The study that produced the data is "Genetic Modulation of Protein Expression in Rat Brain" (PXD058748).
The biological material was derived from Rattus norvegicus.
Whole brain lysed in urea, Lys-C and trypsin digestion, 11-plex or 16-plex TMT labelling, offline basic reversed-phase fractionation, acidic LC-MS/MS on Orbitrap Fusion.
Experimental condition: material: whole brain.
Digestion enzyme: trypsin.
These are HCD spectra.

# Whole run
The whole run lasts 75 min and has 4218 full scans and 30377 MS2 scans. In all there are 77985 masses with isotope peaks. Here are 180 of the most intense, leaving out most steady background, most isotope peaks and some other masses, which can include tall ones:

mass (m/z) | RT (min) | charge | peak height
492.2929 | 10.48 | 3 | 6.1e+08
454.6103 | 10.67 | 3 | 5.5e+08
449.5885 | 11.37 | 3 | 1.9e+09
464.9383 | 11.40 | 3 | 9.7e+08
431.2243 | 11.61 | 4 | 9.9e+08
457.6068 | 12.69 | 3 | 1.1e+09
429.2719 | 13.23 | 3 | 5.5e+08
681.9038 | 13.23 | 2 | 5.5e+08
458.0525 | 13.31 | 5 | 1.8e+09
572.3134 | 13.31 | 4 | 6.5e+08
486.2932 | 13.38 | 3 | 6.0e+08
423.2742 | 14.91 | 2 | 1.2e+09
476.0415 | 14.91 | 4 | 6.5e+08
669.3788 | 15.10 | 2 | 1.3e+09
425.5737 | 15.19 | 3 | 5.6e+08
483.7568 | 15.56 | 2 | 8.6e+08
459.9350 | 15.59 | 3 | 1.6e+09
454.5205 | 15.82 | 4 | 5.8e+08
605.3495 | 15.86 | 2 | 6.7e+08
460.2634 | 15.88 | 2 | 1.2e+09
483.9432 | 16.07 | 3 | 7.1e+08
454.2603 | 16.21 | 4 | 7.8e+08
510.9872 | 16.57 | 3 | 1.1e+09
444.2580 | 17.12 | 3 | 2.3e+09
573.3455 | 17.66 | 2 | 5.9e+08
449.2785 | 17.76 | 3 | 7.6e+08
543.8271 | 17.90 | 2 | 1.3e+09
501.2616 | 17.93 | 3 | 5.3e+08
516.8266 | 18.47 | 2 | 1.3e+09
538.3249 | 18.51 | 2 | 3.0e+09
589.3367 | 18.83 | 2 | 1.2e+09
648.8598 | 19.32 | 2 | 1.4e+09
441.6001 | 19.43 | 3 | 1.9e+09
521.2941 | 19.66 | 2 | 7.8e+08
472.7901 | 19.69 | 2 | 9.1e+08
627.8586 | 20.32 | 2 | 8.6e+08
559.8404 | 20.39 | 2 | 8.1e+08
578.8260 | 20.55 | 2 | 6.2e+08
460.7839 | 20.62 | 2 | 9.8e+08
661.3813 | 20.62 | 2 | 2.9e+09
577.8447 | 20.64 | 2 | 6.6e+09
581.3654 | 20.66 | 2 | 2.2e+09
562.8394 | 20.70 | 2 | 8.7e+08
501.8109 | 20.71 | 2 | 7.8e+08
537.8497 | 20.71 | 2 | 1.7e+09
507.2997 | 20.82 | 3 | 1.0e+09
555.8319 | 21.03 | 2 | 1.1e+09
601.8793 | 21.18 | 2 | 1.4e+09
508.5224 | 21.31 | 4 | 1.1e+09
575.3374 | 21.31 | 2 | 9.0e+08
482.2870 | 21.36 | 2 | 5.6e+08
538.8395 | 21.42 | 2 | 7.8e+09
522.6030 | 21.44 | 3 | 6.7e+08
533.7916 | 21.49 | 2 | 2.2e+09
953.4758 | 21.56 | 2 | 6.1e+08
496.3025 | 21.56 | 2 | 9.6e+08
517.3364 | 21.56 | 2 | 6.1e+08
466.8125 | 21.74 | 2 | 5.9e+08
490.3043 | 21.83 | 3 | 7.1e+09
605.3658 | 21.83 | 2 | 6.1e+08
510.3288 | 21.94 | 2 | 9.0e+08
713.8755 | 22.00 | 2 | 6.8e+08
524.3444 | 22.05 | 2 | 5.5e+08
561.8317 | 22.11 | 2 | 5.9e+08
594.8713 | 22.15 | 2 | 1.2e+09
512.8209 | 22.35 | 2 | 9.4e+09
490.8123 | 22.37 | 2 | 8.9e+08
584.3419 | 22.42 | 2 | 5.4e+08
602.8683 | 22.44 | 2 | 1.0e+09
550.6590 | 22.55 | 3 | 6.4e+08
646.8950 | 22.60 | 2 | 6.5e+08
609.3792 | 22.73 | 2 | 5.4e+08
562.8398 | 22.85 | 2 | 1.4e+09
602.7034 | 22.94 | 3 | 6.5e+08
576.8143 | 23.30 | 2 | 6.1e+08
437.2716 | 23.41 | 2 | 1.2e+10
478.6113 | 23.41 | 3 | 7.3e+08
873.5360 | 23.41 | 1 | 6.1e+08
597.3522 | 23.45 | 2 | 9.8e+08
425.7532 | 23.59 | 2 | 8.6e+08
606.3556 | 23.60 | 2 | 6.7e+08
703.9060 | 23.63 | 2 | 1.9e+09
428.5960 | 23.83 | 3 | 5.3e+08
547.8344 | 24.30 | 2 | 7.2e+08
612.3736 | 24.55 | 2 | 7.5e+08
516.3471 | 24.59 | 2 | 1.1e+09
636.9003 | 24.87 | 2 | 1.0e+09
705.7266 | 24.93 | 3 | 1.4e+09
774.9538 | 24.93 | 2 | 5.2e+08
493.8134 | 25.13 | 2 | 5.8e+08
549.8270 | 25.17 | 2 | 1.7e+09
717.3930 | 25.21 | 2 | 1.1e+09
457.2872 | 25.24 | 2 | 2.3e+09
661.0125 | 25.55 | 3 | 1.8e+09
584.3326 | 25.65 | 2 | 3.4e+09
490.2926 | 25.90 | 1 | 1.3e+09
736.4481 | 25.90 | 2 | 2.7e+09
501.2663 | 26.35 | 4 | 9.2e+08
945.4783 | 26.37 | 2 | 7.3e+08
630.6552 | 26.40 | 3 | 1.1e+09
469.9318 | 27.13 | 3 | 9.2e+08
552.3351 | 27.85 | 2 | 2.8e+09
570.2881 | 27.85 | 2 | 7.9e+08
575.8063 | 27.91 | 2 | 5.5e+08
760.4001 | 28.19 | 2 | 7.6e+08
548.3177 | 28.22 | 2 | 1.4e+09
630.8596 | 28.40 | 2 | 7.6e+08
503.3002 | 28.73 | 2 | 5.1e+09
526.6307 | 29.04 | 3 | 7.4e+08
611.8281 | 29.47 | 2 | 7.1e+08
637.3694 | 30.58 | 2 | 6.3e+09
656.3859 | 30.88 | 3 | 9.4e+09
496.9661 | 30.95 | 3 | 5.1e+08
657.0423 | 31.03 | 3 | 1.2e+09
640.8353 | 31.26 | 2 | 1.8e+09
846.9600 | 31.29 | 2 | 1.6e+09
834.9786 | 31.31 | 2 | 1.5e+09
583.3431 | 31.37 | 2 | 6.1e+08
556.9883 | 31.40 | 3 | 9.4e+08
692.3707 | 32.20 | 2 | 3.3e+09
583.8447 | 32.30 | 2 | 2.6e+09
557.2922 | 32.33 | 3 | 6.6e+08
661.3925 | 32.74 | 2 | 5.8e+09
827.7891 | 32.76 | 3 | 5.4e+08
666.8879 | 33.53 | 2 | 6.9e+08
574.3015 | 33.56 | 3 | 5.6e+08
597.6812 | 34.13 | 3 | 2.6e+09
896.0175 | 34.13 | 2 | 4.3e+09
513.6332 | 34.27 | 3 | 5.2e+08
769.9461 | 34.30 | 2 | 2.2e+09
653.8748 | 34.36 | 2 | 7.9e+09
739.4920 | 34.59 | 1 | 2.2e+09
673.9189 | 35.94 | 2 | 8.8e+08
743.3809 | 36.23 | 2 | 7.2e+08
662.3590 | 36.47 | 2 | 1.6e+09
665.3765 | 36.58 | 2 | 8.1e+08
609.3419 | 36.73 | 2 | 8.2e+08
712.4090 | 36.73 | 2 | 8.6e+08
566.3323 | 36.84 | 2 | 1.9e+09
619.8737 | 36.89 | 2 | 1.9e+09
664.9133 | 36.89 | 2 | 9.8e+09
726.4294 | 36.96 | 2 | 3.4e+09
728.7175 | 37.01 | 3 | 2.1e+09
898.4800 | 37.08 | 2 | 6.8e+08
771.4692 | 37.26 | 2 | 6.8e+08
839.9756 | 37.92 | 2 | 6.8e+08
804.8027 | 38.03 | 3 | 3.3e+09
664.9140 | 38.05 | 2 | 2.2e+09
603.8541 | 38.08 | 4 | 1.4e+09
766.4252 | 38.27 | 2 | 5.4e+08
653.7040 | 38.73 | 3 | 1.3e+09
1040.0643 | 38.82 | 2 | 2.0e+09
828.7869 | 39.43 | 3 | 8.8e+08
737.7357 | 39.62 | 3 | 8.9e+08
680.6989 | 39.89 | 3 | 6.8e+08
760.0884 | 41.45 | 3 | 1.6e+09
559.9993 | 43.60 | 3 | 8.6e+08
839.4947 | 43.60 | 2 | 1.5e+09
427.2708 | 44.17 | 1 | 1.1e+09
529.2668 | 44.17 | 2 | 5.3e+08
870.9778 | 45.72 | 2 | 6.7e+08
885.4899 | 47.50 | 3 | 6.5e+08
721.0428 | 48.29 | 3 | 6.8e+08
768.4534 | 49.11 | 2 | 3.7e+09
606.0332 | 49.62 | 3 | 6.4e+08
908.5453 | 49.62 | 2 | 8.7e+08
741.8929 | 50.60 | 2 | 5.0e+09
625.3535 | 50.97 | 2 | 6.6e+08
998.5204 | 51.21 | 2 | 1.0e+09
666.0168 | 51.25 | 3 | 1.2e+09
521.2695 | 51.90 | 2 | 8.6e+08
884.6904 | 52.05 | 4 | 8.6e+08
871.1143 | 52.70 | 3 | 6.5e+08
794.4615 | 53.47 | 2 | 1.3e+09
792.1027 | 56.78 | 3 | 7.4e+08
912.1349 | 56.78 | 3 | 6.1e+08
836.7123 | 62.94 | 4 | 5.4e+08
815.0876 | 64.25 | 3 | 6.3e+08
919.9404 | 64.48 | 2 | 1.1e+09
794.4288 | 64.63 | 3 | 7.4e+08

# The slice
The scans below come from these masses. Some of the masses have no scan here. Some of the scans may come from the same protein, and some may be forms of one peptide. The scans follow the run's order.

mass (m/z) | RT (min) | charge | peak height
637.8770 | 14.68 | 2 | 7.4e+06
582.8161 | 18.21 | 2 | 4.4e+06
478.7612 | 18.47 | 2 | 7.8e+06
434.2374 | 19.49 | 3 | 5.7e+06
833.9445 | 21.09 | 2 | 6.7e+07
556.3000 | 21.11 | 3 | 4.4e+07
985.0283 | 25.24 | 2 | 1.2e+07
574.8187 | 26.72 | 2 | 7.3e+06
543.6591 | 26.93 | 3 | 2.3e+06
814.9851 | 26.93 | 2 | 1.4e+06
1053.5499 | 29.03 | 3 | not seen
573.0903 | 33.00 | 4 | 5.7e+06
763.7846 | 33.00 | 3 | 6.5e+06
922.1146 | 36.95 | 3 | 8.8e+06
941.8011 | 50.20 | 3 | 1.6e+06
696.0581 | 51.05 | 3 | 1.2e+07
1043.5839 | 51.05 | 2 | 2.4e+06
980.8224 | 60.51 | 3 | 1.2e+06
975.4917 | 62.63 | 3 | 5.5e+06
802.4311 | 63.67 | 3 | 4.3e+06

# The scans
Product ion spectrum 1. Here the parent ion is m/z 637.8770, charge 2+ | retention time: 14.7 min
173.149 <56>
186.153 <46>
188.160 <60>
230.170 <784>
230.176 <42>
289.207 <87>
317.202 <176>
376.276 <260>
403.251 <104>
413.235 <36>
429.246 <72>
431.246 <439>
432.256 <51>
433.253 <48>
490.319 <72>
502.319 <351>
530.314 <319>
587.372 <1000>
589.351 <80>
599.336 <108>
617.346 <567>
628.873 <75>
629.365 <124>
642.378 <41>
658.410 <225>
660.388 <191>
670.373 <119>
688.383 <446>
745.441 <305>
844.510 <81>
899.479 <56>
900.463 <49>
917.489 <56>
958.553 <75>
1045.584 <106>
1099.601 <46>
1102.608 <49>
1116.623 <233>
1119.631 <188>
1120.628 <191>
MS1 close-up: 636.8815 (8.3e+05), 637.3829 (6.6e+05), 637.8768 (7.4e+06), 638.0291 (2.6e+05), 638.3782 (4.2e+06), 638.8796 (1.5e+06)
Top candidate: (+229.16)-SNVSAPNK(+229.16)
P(correct): 99%
Could also be: -
From: Inositol polyphosphate-5-phosphatase F (Inpp5f, A0A8I5ZLP4)
Fragment matches: y1 at 376.276; y2 at 490.319; y3 at 587.372; y4 at 658.410; y5 at 745.441; y6 at 844.510; y7 at 958.553; b1 at 317.202; b2 at 431.246; b3 at 530.314; b4 at 617.346; b5 at 688.383; b7 at 899.479; b2-H2O at 413.235; b4-H2O at 599.336; b5-H2O at 670.373; a1 at 289.207; a2 at 403.251; a3 at 502.319; a4 at 589.351; a5 at 660.388; precursor-H2O^2+ at 628.873; precursor-NH3^2+ at 629.365; intact tag at 230.170

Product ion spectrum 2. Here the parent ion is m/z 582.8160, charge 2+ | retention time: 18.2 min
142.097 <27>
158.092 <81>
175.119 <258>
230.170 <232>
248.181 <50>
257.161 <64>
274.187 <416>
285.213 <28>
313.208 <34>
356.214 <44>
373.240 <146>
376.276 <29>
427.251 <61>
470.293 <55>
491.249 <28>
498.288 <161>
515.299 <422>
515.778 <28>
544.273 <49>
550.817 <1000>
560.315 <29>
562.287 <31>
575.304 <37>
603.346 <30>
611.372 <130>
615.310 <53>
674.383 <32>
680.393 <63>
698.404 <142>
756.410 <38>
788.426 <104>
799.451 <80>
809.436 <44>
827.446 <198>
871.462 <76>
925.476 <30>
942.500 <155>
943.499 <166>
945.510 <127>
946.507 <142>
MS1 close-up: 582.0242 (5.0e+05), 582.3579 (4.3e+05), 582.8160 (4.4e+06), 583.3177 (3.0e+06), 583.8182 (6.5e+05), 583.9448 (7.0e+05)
Top candidate: (+229.16)-M(+15.99)NALSEVR
P(correct): 99%
Could also be: -
From: Inositol polyphosphate-5-phosphatase F (Inpp5f, A0A8I5ZLP4)
Fragment matches: y1 at 175.119; y2 at 274.187; y5 at 603.346; y6 at 674.383; y7 at 788.426; b2 at 491.249; b3 at 562.287; y1-NH3 at 158.092; y2-NH3 at 257.161; b2-CH4SO at 427.251; b3-CH4SO at 498.288; b3-H2O at 544.273; b4-CH4SO at 611.372; b5-CH4SO at 698.404; b6-CH4SO at 827.446; precursor-CH4SO^2+ at 550.817; intact tag at 230.170

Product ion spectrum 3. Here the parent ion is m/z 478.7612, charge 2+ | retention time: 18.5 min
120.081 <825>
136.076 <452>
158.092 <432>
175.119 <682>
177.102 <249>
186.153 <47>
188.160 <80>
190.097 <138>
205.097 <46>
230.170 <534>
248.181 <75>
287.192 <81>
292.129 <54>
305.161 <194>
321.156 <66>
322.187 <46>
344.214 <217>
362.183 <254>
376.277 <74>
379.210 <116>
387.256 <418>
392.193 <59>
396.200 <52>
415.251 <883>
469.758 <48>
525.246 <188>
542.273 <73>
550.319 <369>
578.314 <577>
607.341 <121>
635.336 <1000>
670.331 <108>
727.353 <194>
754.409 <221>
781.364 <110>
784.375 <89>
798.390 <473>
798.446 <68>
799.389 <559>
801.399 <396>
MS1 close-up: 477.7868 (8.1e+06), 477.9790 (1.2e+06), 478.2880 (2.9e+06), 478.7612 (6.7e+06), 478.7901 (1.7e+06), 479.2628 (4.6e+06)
Top candidate: (+229.16)-GGAYGFR
P(correct): 99%
Could also be: -
From: Dishevelled associated activator of morphogenesis 2 (Daam2, A0A0G2K988)
Fragment matches: y1 at 175.119; y2 at 322.187; y3 at 379.210; y4 at 542.273; y6 at 670.331; b1 at 287.192; b2 at 344.214; b3 at 415.251; b4 at 578.314; b5 at 635.336; y1-NH3 at 158.092; y2-NH3 at 305.161; y3-NH3 at 362.183; y4-NH3 at 525.246; a3 at 387.256; a4 at 550.319; a5 at 607.341; precursor-H2O^2+ at 469.758; GF-CO internal at 177.102; GF internal at 205.097; GAY internal at 292.129; Imm-F at 120.081; Imm-Y at 136.076; intact tag at 230.170

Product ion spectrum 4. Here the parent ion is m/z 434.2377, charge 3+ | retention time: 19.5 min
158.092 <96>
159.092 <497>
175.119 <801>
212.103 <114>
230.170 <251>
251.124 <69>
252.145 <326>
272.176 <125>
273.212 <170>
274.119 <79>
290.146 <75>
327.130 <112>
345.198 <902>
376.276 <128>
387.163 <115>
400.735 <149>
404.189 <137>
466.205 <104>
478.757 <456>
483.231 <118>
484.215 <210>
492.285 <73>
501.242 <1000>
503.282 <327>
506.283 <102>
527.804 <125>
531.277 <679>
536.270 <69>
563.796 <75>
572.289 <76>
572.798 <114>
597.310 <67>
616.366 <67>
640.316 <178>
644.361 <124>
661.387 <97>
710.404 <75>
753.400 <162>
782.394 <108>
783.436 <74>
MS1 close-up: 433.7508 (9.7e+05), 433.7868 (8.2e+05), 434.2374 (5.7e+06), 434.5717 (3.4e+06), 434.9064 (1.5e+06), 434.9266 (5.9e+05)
Top candidate: (+229.16)-DWIRPNDR
P(correct): 99%
Could also be: -
From: Distal membrane-arm assembly complex protein 2 (Dmac2, Q5I0I4)
Fragment matches: y1 at 175.119; y2 at 290.146; y3 at 404.189; y4 at 501.242; y4^2+ at 251.124; y7^2+ at 478.757; b1 at 345.198; b2 at 531.277; b3 at 644.361; b4^2+ at 400.735; b6^2+ at 506.283; b7^2+ at 563.796; y1-NH3 at 158.092; y3-NH3 at 387.163; y4-H2O at 483.231; y4-NH3 at 484.215; y5-NH3 at 640.316; y6-NH3 at 753.400; b4-NH3 at 783.436; a2 at 503.282; a3 at 616.366; PN internal at 212.103; PND internal at 327.130; Imm-W at 159.092; intact tag at 230.170

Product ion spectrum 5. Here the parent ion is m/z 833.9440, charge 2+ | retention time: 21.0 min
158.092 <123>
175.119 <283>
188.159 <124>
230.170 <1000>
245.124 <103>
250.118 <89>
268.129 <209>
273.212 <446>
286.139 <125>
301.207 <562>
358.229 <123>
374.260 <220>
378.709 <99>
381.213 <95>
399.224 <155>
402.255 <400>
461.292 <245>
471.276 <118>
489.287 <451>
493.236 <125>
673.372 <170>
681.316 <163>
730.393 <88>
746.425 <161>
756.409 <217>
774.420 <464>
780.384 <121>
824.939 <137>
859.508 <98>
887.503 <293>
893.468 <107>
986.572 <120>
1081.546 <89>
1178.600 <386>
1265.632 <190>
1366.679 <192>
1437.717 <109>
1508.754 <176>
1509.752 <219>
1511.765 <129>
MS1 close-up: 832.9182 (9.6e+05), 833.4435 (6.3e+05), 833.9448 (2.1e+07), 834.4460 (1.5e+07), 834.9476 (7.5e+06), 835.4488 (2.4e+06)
Top candidate: (+229.16)-ATSPSTLVSTGSSSR
P(correct): 99%
Could also be: -
From: Microtubule-associated protein 4 (Map4, Q5M7W5)
Fragment matches: y1 at 175.119; y5 at 493.236; y7 at 681.316; y8 at 780.384; y9 at 893.468; y11 at 1081.546; y12 at 1178.600; y13 at 1265.632; y14 at 1366.679; b1 at 301.207; b2 at 402.255; b3 at 489.287; b5 at 673.372; b6 at 774.420; b7 at 887.503; b8 at 986.572; y1-NH3 at 158.092; y2-NH3 at 245.124; b3-H2O at 471.276; b6-H2O at 756.409; a1 at 273.212; a2 at 374.260; a3 at 461.292; a6 at 746.425; a7 at 859.508; precursor-H2O^2+ at 824.939; TSP-H2O internal at 268.129; TSP internal at 286.139; PSTL internal at 399.224; intact tag at 230.170

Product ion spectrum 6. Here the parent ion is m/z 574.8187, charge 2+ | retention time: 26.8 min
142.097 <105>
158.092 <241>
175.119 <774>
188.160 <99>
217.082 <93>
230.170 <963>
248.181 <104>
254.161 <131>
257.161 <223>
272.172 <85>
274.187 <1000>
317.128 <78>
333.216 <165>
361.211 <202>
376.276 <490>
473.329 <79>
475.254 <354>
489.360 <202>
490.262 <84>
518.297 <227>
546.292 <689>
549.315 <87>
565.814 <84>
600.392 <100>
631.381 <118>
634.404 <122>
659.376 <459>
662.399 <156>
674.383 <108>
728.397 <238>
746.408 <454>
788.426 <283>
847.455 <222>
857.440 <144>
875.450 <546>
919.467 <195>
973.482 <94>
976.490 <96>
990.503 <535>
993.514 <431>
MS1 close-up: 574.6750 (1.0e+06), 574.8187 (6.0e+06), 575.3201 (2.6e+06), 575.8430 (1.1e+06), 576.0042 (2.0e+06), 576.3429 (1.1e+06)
Against scan 2, the neutral mass is about 15.99 Da lighter. Shared peaks include scan 2's y1, y2, y6 and y7. Moved by the same mass: that scan's b2 to 475.254, b3 to 546.292.
Top candidate: (+229.16)-MNALSEVR
P(correct): 99%
Could also be: -
From: Inositol polyphosphate-5-phosphatase F (Inpp5f, A0A8I5ZLP4)
Fragment matches: y1 at 175.119; y2 at 274.187; y4 at 490.262; y6 at 674.383; y7 at 788.426; b1 at 361.211; b2 at 475.254; b3 at 546.292; b4 at 659.376; b5 at 746.408; b6 at 875.450; y1-NH3 at 158.092; y2-NH3 at 257.161; b5-H2O at 728.397; b6-H2O at 857.440; a1 at 333.216; a3 at 518.297; a4 at 631.381; a6 at 847.455; precursor-H2O^2+ at 565.814; SE internal at 217.082; intact tag at 230.170

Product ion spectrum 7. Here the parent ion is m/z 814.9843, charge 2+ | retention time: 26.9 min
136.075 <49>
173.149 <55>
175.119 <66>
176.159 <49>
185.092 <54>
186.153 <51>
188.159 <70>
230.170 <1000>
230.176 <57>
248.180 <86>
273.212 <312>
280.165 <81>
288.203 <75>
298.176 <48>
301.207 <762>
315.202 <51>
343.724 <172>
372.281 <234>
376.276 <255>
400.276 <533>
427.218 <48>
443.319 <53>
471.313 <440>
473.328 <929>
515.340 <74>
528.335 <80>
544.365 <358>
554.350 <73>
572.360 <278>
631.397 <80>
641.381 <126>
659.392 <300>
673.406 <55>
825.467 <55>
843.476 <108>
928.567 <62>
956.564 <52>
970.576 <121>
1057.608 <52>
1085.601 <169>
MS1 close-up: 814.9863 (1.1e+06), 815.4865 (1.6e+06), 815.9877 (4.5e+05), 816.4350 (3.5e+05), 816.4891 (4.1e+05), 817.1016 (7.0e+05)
Top candidate: (+229.16)-AVATSPSLEAPK(+229.16)
P(correct): 99%
Could also be: -
From: G protein regulated inducer of neurite outgrowth 2 (Gprin2, D3ZH78)
Fragment matches: y1 at 376.276; y2 at 473.328; y3 at 544.365; y4 at 673.406; y7 at 970.576; y8 at 1057.608; b1 at 301.207; b2 at 400.276; b3 at 471.313; b4 at 572.360; b5 at 659.392; b7 at 843.476; b8 at 956.564; b9 at 1085.601; b4-H2O at 554.350; b5-H2O at 641.381; b7-H2O at 825.467; a1 at 273.212; a2 at 372.281; a3 at 443.319; a5 at 631.397; a8 at 928.567; SP internal at 185.092; PSL-H2O internal at 280.165; PSL internal at 298.176; PSLE internal at 427.218; intact tag at 230.170

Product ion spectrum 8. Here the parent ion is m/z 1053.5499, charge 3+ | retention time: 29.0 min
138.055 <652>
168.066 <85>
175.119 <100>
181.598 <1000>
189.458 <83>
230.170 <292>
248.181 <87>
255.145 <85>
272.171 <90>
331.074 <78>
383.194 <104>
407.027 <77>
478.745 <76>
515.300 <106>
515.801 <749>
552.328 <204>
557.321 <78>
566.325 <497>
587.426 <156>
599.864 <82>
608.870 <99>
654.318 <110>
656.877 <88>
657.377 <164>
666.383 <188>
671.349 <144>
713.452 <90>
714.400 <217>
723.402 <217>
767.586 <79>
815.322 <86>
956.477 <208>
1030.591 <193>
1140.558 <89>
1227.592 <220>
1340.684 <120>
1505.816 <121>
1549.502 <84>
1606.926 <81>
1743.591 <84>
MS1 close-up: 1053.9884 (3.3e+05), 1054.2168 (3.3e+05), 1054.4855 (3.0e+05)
Top candidate: (+229.16)-K(+229.16)QAEDTISNASSQLSSPPTSPQSSPR
P(correct): 90%
Could also be: -
From: Rap guanine nucleotide exchange factor 2 (Rapgef2, F1M386)
Fragment matches: y1 at 175.119; y2 at 272.171; y6 at 671.349; y9 at 956.477; y9^2+ at 478.745; y11 at 1140.558; y12 at 1227.592; y13 at 1340.684; b1 at 587.426; b5 at 1030.591; b5^2+ at 515.801; b6^2+ at 566.325; b8^2+ at 666.383; b9^2+ at 723.402; y2-NH3 at 255.145; y6-NH3 at 654.318; b6-H2O^2+ at 557.321; b8-H2O^2+ at 657.377; b9-H2O^2+ at 714.400; SPPT internal at 383.194; intact tag at 230.170

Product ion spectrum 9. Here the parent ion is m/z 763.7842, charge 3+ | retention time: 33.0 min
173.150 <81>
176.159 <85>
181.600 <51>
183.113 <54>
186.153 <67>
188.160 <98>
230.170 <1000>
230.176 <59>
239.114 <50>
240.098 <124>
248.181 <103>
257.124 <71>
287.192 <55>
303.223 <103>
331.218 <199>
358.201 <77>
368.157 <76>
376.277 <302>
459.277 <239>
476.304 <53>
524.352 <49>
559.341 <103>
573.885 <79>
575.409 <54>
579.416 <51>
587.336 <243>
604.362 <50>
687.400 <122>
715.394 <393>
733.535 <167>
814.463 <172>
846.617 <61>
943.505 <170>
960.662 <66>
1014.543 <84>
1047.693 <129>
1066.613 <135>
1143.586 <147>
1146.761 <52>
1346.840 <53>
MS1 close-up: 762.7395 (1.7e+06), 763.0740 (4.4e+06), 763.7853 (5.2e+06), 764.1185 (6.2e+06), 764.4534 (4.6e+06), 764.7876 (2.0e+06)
Top candidate: (+229.16)-TQQQVEAEVSNIK(+229.16)K(+229.16)
P(correct): 99%
Could also be: -
From: COP9 (Constitutive photomorphogenic) homolog, subunit 7b (Arabidopsis thaliana) (Predicted), isoform CRA_b (Cops7b, A6JWJ3)
Fragment matches: y1 at 376.277; y2 at 733.535; y3 at 846.617; y4 at 960.662; y5 at 1047.693; y5^2+ at 524.352; y6 at 1146.761; y6^2+ at 573.885; y8 at 1346.840; b1 at 331.218; b2 at 459.277; b3 at 587.336; b4 at 715.394; b5 at 814.463; b6 at 943.505; b7 at 1014.543; b8 at 1143.586; a1 at 303.223; a3 at 559.341; a4 at 687.400; QQ internal at 257.124; intact tag at 230.170

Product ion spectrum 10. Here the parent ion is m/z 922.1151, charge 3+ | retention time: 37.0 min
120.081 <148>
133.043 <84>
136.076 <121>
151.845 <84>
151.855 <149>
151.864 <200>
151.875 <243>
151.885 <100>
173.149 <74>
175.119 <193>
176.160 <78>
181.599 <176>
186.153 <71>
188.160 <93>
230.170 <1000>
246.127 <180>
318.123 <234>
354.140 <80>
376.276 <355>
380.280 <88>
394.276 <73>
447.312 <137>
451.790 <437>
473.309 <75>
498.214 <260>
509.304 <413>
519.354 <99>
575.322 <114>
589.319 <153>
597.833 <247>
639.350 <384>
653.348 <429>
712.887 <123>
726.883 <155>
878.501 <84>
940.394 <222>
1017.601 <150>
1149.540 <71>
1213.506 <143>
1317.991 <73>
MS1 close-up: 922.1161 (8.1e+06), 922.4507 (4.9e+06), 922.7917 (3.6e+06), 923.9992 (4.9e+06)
Top candidate: (+229.16)-TK(+229.16)VDDC(+57.02)QFVC(+57.02)IAQQDYC(+57.02)R
P(correct): 99%
Could also be: -
From: Rap guanine nucleotide exchange factor 2 (Rapgef2, F1M386)
Fragment matches: y1 at 175.119; y3 at 498.214; y7 at 940.394; y9 at 1213.506; b3^2+ at 394.276; b4^2+ at 451.790; b5 at 1017.601; b5^2+ at 509.304; b6^2+ at 589.319; b7^2+ at 653.348; b8^2+ at 726.883; y2-NH3 at 318.123; Imm-F at 120.081; Imm-C(cam) at 133.043; Imm-Y at 136.076; intact tag at 230.170

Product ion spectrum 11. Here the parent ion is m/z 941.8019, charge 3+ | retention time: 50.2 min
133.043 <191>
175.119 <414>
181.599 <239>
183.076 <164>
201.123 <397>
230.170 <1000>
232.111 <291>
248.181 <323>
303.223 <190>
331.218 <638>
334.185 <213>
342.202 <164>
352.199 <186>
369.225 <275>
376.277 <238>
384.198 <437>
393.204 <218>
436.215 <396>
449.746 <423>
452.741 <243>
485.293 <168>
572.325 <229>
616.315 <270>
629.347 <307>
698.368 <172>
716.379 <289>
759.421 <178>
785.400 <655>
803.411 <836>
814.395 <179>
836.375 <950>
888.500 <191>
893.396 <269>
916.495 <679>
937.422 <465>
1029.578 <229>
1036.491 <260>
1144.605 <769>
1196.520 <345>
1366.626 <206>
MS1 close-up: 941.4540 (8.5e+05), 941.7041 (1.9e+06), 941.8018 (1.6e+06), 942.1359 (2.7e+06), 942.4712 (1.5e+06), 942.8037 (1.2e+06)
Top candidate: (+229.16)-TPGSGSSLLDLEAGLC(+57.02)VTPSSESSSR
P(correct): 99%
Could also be: -
From: Inositol polyphosphate-5-phosphatase F (Inpp5f, A0A8I5ZLP4)
Fragment matches: y1 at 175.119; y4 at 436.215; y8 at 836.375; y9 at 937.422; y10 at 1036.491; y11 at 1196.520; y13 at 1366.626; b1 at 331.218; b3 at 485.293; b4 at 572.325; b5 at 629.347; b6 at 716.379; b7 at 803.411; b8 at 916.495; b9 at 1029.578; b10 at 1144.605; b6-H2O at 698.368; b7-H2O at 785.400; a1 at 303.223; a8 at 888.500; SL internal at 201.123; LLD internal at 342.202; Imm-C(cam) at 133.043; intact tag at 230.170

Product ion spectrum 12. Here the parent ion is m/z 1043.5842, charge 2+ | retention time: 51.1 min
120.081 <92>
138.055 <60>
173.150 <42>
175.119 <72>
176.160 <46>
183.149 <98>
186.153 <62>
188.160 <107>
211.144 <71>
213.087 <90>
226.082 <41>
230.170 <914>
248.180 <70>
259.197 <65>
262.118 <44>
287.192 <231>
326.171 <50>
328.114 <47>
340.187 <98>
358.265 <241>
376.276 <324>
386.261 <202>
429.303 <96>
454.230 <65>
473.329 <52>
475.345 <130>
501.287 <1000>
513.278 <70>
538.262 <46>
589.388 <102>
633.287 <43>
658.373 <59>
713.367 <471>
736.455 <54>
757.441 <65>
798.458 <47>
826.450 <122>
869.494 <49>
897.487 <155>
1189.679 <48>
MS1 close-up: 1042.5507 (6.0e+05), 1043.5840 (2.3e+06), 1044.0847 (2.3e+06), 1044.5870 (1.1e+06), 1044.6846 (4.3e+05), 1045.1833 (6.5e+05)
Top candidate: (+229.16)-GVDPDLAPLENFNVK(+229.16)
P(correct): 99%
Could also be: -
From: Dishevelled associated activator of morphogenesis 2 (Daam2, A0A0G2K988)
Fragment matches: y1 at 376.276; y2 at 475.345; y3 at 589.388; y4 at 736.455; y8 at 1189.679; b1 at 287.192; b2 at 386.261; b3 at 501.287; b5 at 713.367; b6 at 826.450; b7 at 897.487; a1 at 259.197; a2 at 358.265; a6 at 798.458; a7 at 869.494; PL-CO internal at 183.149; PL internal at 211.144; DP internal at 213.087; NF internal at 262.118; PDL internal at 326.171; DPD internal at 328.114; PLE internal at 340.187; PLEN internal at 454.230; Imm-F at 120.081; intact tag at 230.170

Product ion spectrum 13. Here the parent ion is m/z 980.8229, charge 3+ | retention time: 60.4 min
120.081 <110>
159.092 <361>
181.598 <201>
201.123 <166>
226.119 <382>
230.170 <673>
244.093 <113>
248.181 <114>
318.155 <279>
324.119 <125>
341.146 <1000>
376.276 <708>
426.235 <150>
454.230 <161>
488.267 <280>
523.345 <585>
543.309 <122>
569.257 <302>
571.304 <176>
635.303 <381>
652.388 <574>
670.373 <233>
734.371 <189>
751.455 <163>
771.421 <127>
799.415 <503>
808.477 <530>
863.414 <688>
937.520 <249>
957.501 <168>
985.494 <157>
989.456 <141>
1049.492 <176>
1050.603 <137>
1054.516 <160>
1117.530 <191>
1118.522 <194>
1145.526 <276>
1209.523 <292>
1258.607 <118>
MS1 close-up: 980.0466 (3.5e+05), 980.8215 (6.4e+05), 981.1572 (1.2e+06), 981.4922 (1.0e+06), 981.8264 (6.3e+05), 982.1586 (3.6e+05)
Top candidate: (+229.16)-SGNM(+15.99)VEWC(+57.02)LPQDIDLEGVEFK(+229.16)
P(correct): 99%
Could also be: -
From: DENN domain-containing protein 11 (Dennd11, Q0PGW2)
Fragment matches: y1 at 376.276; y2 at 523.345; y3 at 652.388; y4 at 751.455; y5 at 808.477; y6 at 937.520; y7 at 1050.603; b3 at 488.267; b4 at 635.303; b5 at 734.371; b6 at 863.414; b7 at 1049.492; b8 at 1209.523; b4-CH4SO at 571.304; b5-CH4SO at 670.373; b6-CH4SO at 799.415; b7-CH4SO at 985.494; b8-CH4SO at 1145.526; b9-CH4SO at 1258.607; PQ internal at 226.119; QD internal at 244.093; PQD internal at 341.146; LPQD internal at 454.230; PQDID internal at 569.257; Imm-F at 120.081; Imm-W at 159.092; intact tag at 230.170

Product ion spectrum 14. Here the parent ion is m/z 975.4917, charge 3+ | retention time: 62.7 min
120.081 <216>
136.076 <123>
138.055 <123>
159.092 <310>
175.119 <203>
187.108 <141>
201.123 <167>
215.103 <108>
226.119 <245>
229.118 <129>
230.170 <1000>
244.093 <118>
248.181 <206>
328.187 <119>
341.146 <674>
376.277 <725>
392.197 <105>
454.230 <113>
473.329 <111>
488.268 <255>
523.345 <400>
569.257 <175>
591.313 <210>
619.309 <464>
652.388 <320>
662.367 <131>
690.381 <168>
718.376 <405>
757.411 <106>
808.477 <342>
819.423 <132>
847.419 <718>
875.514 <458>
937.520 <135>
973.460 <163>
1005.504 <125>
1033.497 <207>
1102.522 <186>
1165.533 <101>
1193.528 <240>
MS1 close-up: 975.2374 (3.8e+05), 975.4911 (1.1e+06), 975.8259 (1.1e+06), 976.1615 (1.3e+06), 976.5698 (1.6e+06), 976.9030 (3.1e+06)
Against scan 13, the neutral mass is about 15.99 Da lighter. Shared peaks include that scan's b3, y1, y2, y3, y5 and y6. Shifted by that mass: scan 13's b4 to 619.309, b5 to 718.376, b6 to 847.419, b7 to 1033.497, b8 to 1193.528.
Top candidate: (+229.16)-SGNMVEWC(+57.02)LPQDIDLEGVEFK(+229.16)
P(correct): 99%
Could also be: -
From: DENN domain-containing protein 11 (Dennd11, Q0PGW2)
Fragment matches: y1 at 376.277; y2 at 523.345; y3 at 652.388; y5 at 808.477; y6 at 937.520; b3 at 488.268; b4 at 619.309; b5 at 718.376; b6 at 847.419; b7 at 1033.497; b8 at 1193.528; a4 at 591.313; a5 at 690.381; a6 at 819.423; a7 at 1005.504; a8 at 1165.533; VE-CO internal at 201.123; PQ internal at 226.119; VE internal at 229.118; QD internal at 244.093; PQD internal at 341.146; LPQD internal at 454.230; PQDID internal at 569.257; Imm-F at 120.081; Imm-W at 159.092; intact tag at 230.170

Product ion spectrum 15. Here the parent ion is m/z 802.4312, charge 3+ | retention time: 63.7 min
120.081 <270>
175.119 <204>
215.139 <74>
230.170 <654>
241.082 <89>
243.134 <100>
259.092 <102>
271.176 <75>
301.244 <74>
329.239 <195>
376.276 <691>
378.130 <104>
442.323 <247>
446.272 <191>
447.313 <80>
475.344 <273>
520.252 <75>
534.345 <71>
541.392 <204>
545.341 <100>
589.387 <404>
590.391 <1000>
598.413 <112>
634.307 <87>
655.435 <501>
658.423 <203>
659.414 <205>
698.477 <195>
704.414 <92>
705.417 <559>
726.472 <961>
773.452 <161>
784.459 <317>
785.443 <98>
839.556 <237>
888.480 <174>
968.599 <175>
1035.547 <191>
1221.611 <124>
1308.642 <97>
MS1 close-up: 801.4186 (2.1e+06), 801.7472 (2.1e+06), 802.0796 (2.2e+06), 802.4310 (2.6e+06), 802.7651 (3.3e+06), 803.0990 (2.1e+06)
Top candidate: (+229.16)-VLVGGALEESGEFDDLVSALR
P(correct): 99%
Could also be: -
From: Dishevelled associated activator of morphogenesis 2 (Daam2, A0A0G2K988)
Fragment matches: y1 at 175.119; y4 at 446.272; y5 at 545.341; y6 at 658.423; y7 at 773.452; y8 at 888.480; y9 at 1035.547; y11 at 1221.611; y12 at 1308.642; b1 at 329.239; b2 at 442.323; b3 at 541.392; b4 at 598.413; b5 at 655.435; b6 at 726.472; b7 at 839.556; b8 at 968.599; y2-NH3 at 271.176; a1 at 301.244; a6 at 698.477; LE-CO internal at 215.139; EE-H2O internal at 241.082; LE internal at 243.134; EE internal at 259.092; FDD internal at 378.130; Imm-F at 120.081; intact tag at 230.170

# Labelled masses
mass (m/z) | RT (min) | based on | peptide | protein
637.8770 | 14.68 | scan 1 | (+229.16)-SNVSAPNK(+229.16) | Inpp5f
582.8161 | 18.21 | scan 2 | (+229.16)-M(+15.99)NALSEVR | Inpp5f
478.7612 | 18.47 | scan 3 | (+229.16)-GGAYGFR | Daam2
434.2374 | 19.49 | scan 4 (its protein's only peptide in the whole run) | (+229.16)-DWIRPNDR | Dmac2 (rests on one peptide)
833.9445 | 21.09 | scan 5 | (+229.16)-ATSPSTLVSTGSSSR | Map4
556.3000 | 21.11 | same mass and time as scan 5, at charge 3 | (+229.16)-ATSPSTLVSTGSSSR | Map4
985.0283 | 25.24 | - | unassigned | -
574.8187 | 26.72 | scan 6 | (+229.16)-MNALSEVR | Inpp5f
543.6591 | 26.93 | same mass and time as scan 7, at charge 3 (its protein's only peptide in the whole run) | (+229.16)-AVATSPSLEAPK(+229.16) | Gprin2 (rests on one peptide)
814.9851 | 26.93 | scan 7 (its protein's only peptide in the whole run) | (+229.16)-AVATSPSLEAPK(+229.16) | Gprin2 (rests on one peptide)
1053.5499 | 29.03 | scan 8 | (+229.16)-K(+229.16)QAEDTISNASSQLSSPPTSPQSSPR | Rapgef2
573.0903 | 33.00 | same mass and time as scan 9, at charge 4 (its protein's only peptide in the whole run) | (+229.16)-TQQQVEAEVSNIK(+229.16)K(+229.16) | Cops7b (rests on one peptide)
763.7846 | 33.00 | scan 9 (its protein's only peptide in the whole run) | (+229.16)-TQQQVEAEVSNIK(+229.16)K(+229.16) | Cops7b (rests on one peptide)
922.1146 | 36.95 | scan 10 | (+229.16)-TK(+229.16)VDDC(+57.02)QFVC(+57.02)IAQQDYC(+57.02)R | Rapgef2
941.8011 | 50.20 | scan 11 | (+229.16)-TPGSGSSLLDLEAGLC(+57.02)VTPSSESSSR | Inpp5f
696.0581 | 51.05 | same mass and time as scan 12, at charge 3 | (+229.16)-GVDPDLAPLENFNVK(+229.16) | Daam2
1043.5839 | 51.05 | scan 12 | (+229.16)-GVDPDLAPLENFNVK(+229.16) | Daam2
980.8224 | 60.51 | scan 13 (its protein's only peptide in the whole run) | (+229.16)-SGNM(+15.99)VEWC(+57.02)LPQDIDLEGVEFK(+229.16) | Dennd11 (rests on one peptide)
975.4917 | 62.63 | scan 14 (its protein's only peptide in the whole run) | (+229.16)-SGNMVEWC(+57.02)LPQDIDLEGVEFK(+229.16) | Dennd11 (rests on one peptide)
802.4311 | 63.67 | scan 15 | (+229.16)-VLVGGALEESGEFDDLVSALR | Daam2

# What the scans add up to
- Scans 1, 2, 6 and 11: 3 peptides of Inositol polyphosphate-5-phosphatase F (Inpp5f, A0A8I5ZLP4). These scans cover residues 149-156, 981-988 and 1049-1074 of its 1140 residues.
- Scans 3, 12 and 15: 3 peptides of Dishevelled associated activator of morphogenesis 2 (Daam2, A0A0G2K988). These scans cover residues 415-429, 863-869 and 1058-1078 of its 1115 residues.
- Scans 8 and 10: 2 peptides of Rap guanine nucleotide exchange factor 2 (Rapgef2, F1M386). These scans cover residues 216-233 and 1100-1125 of its 1496 residues.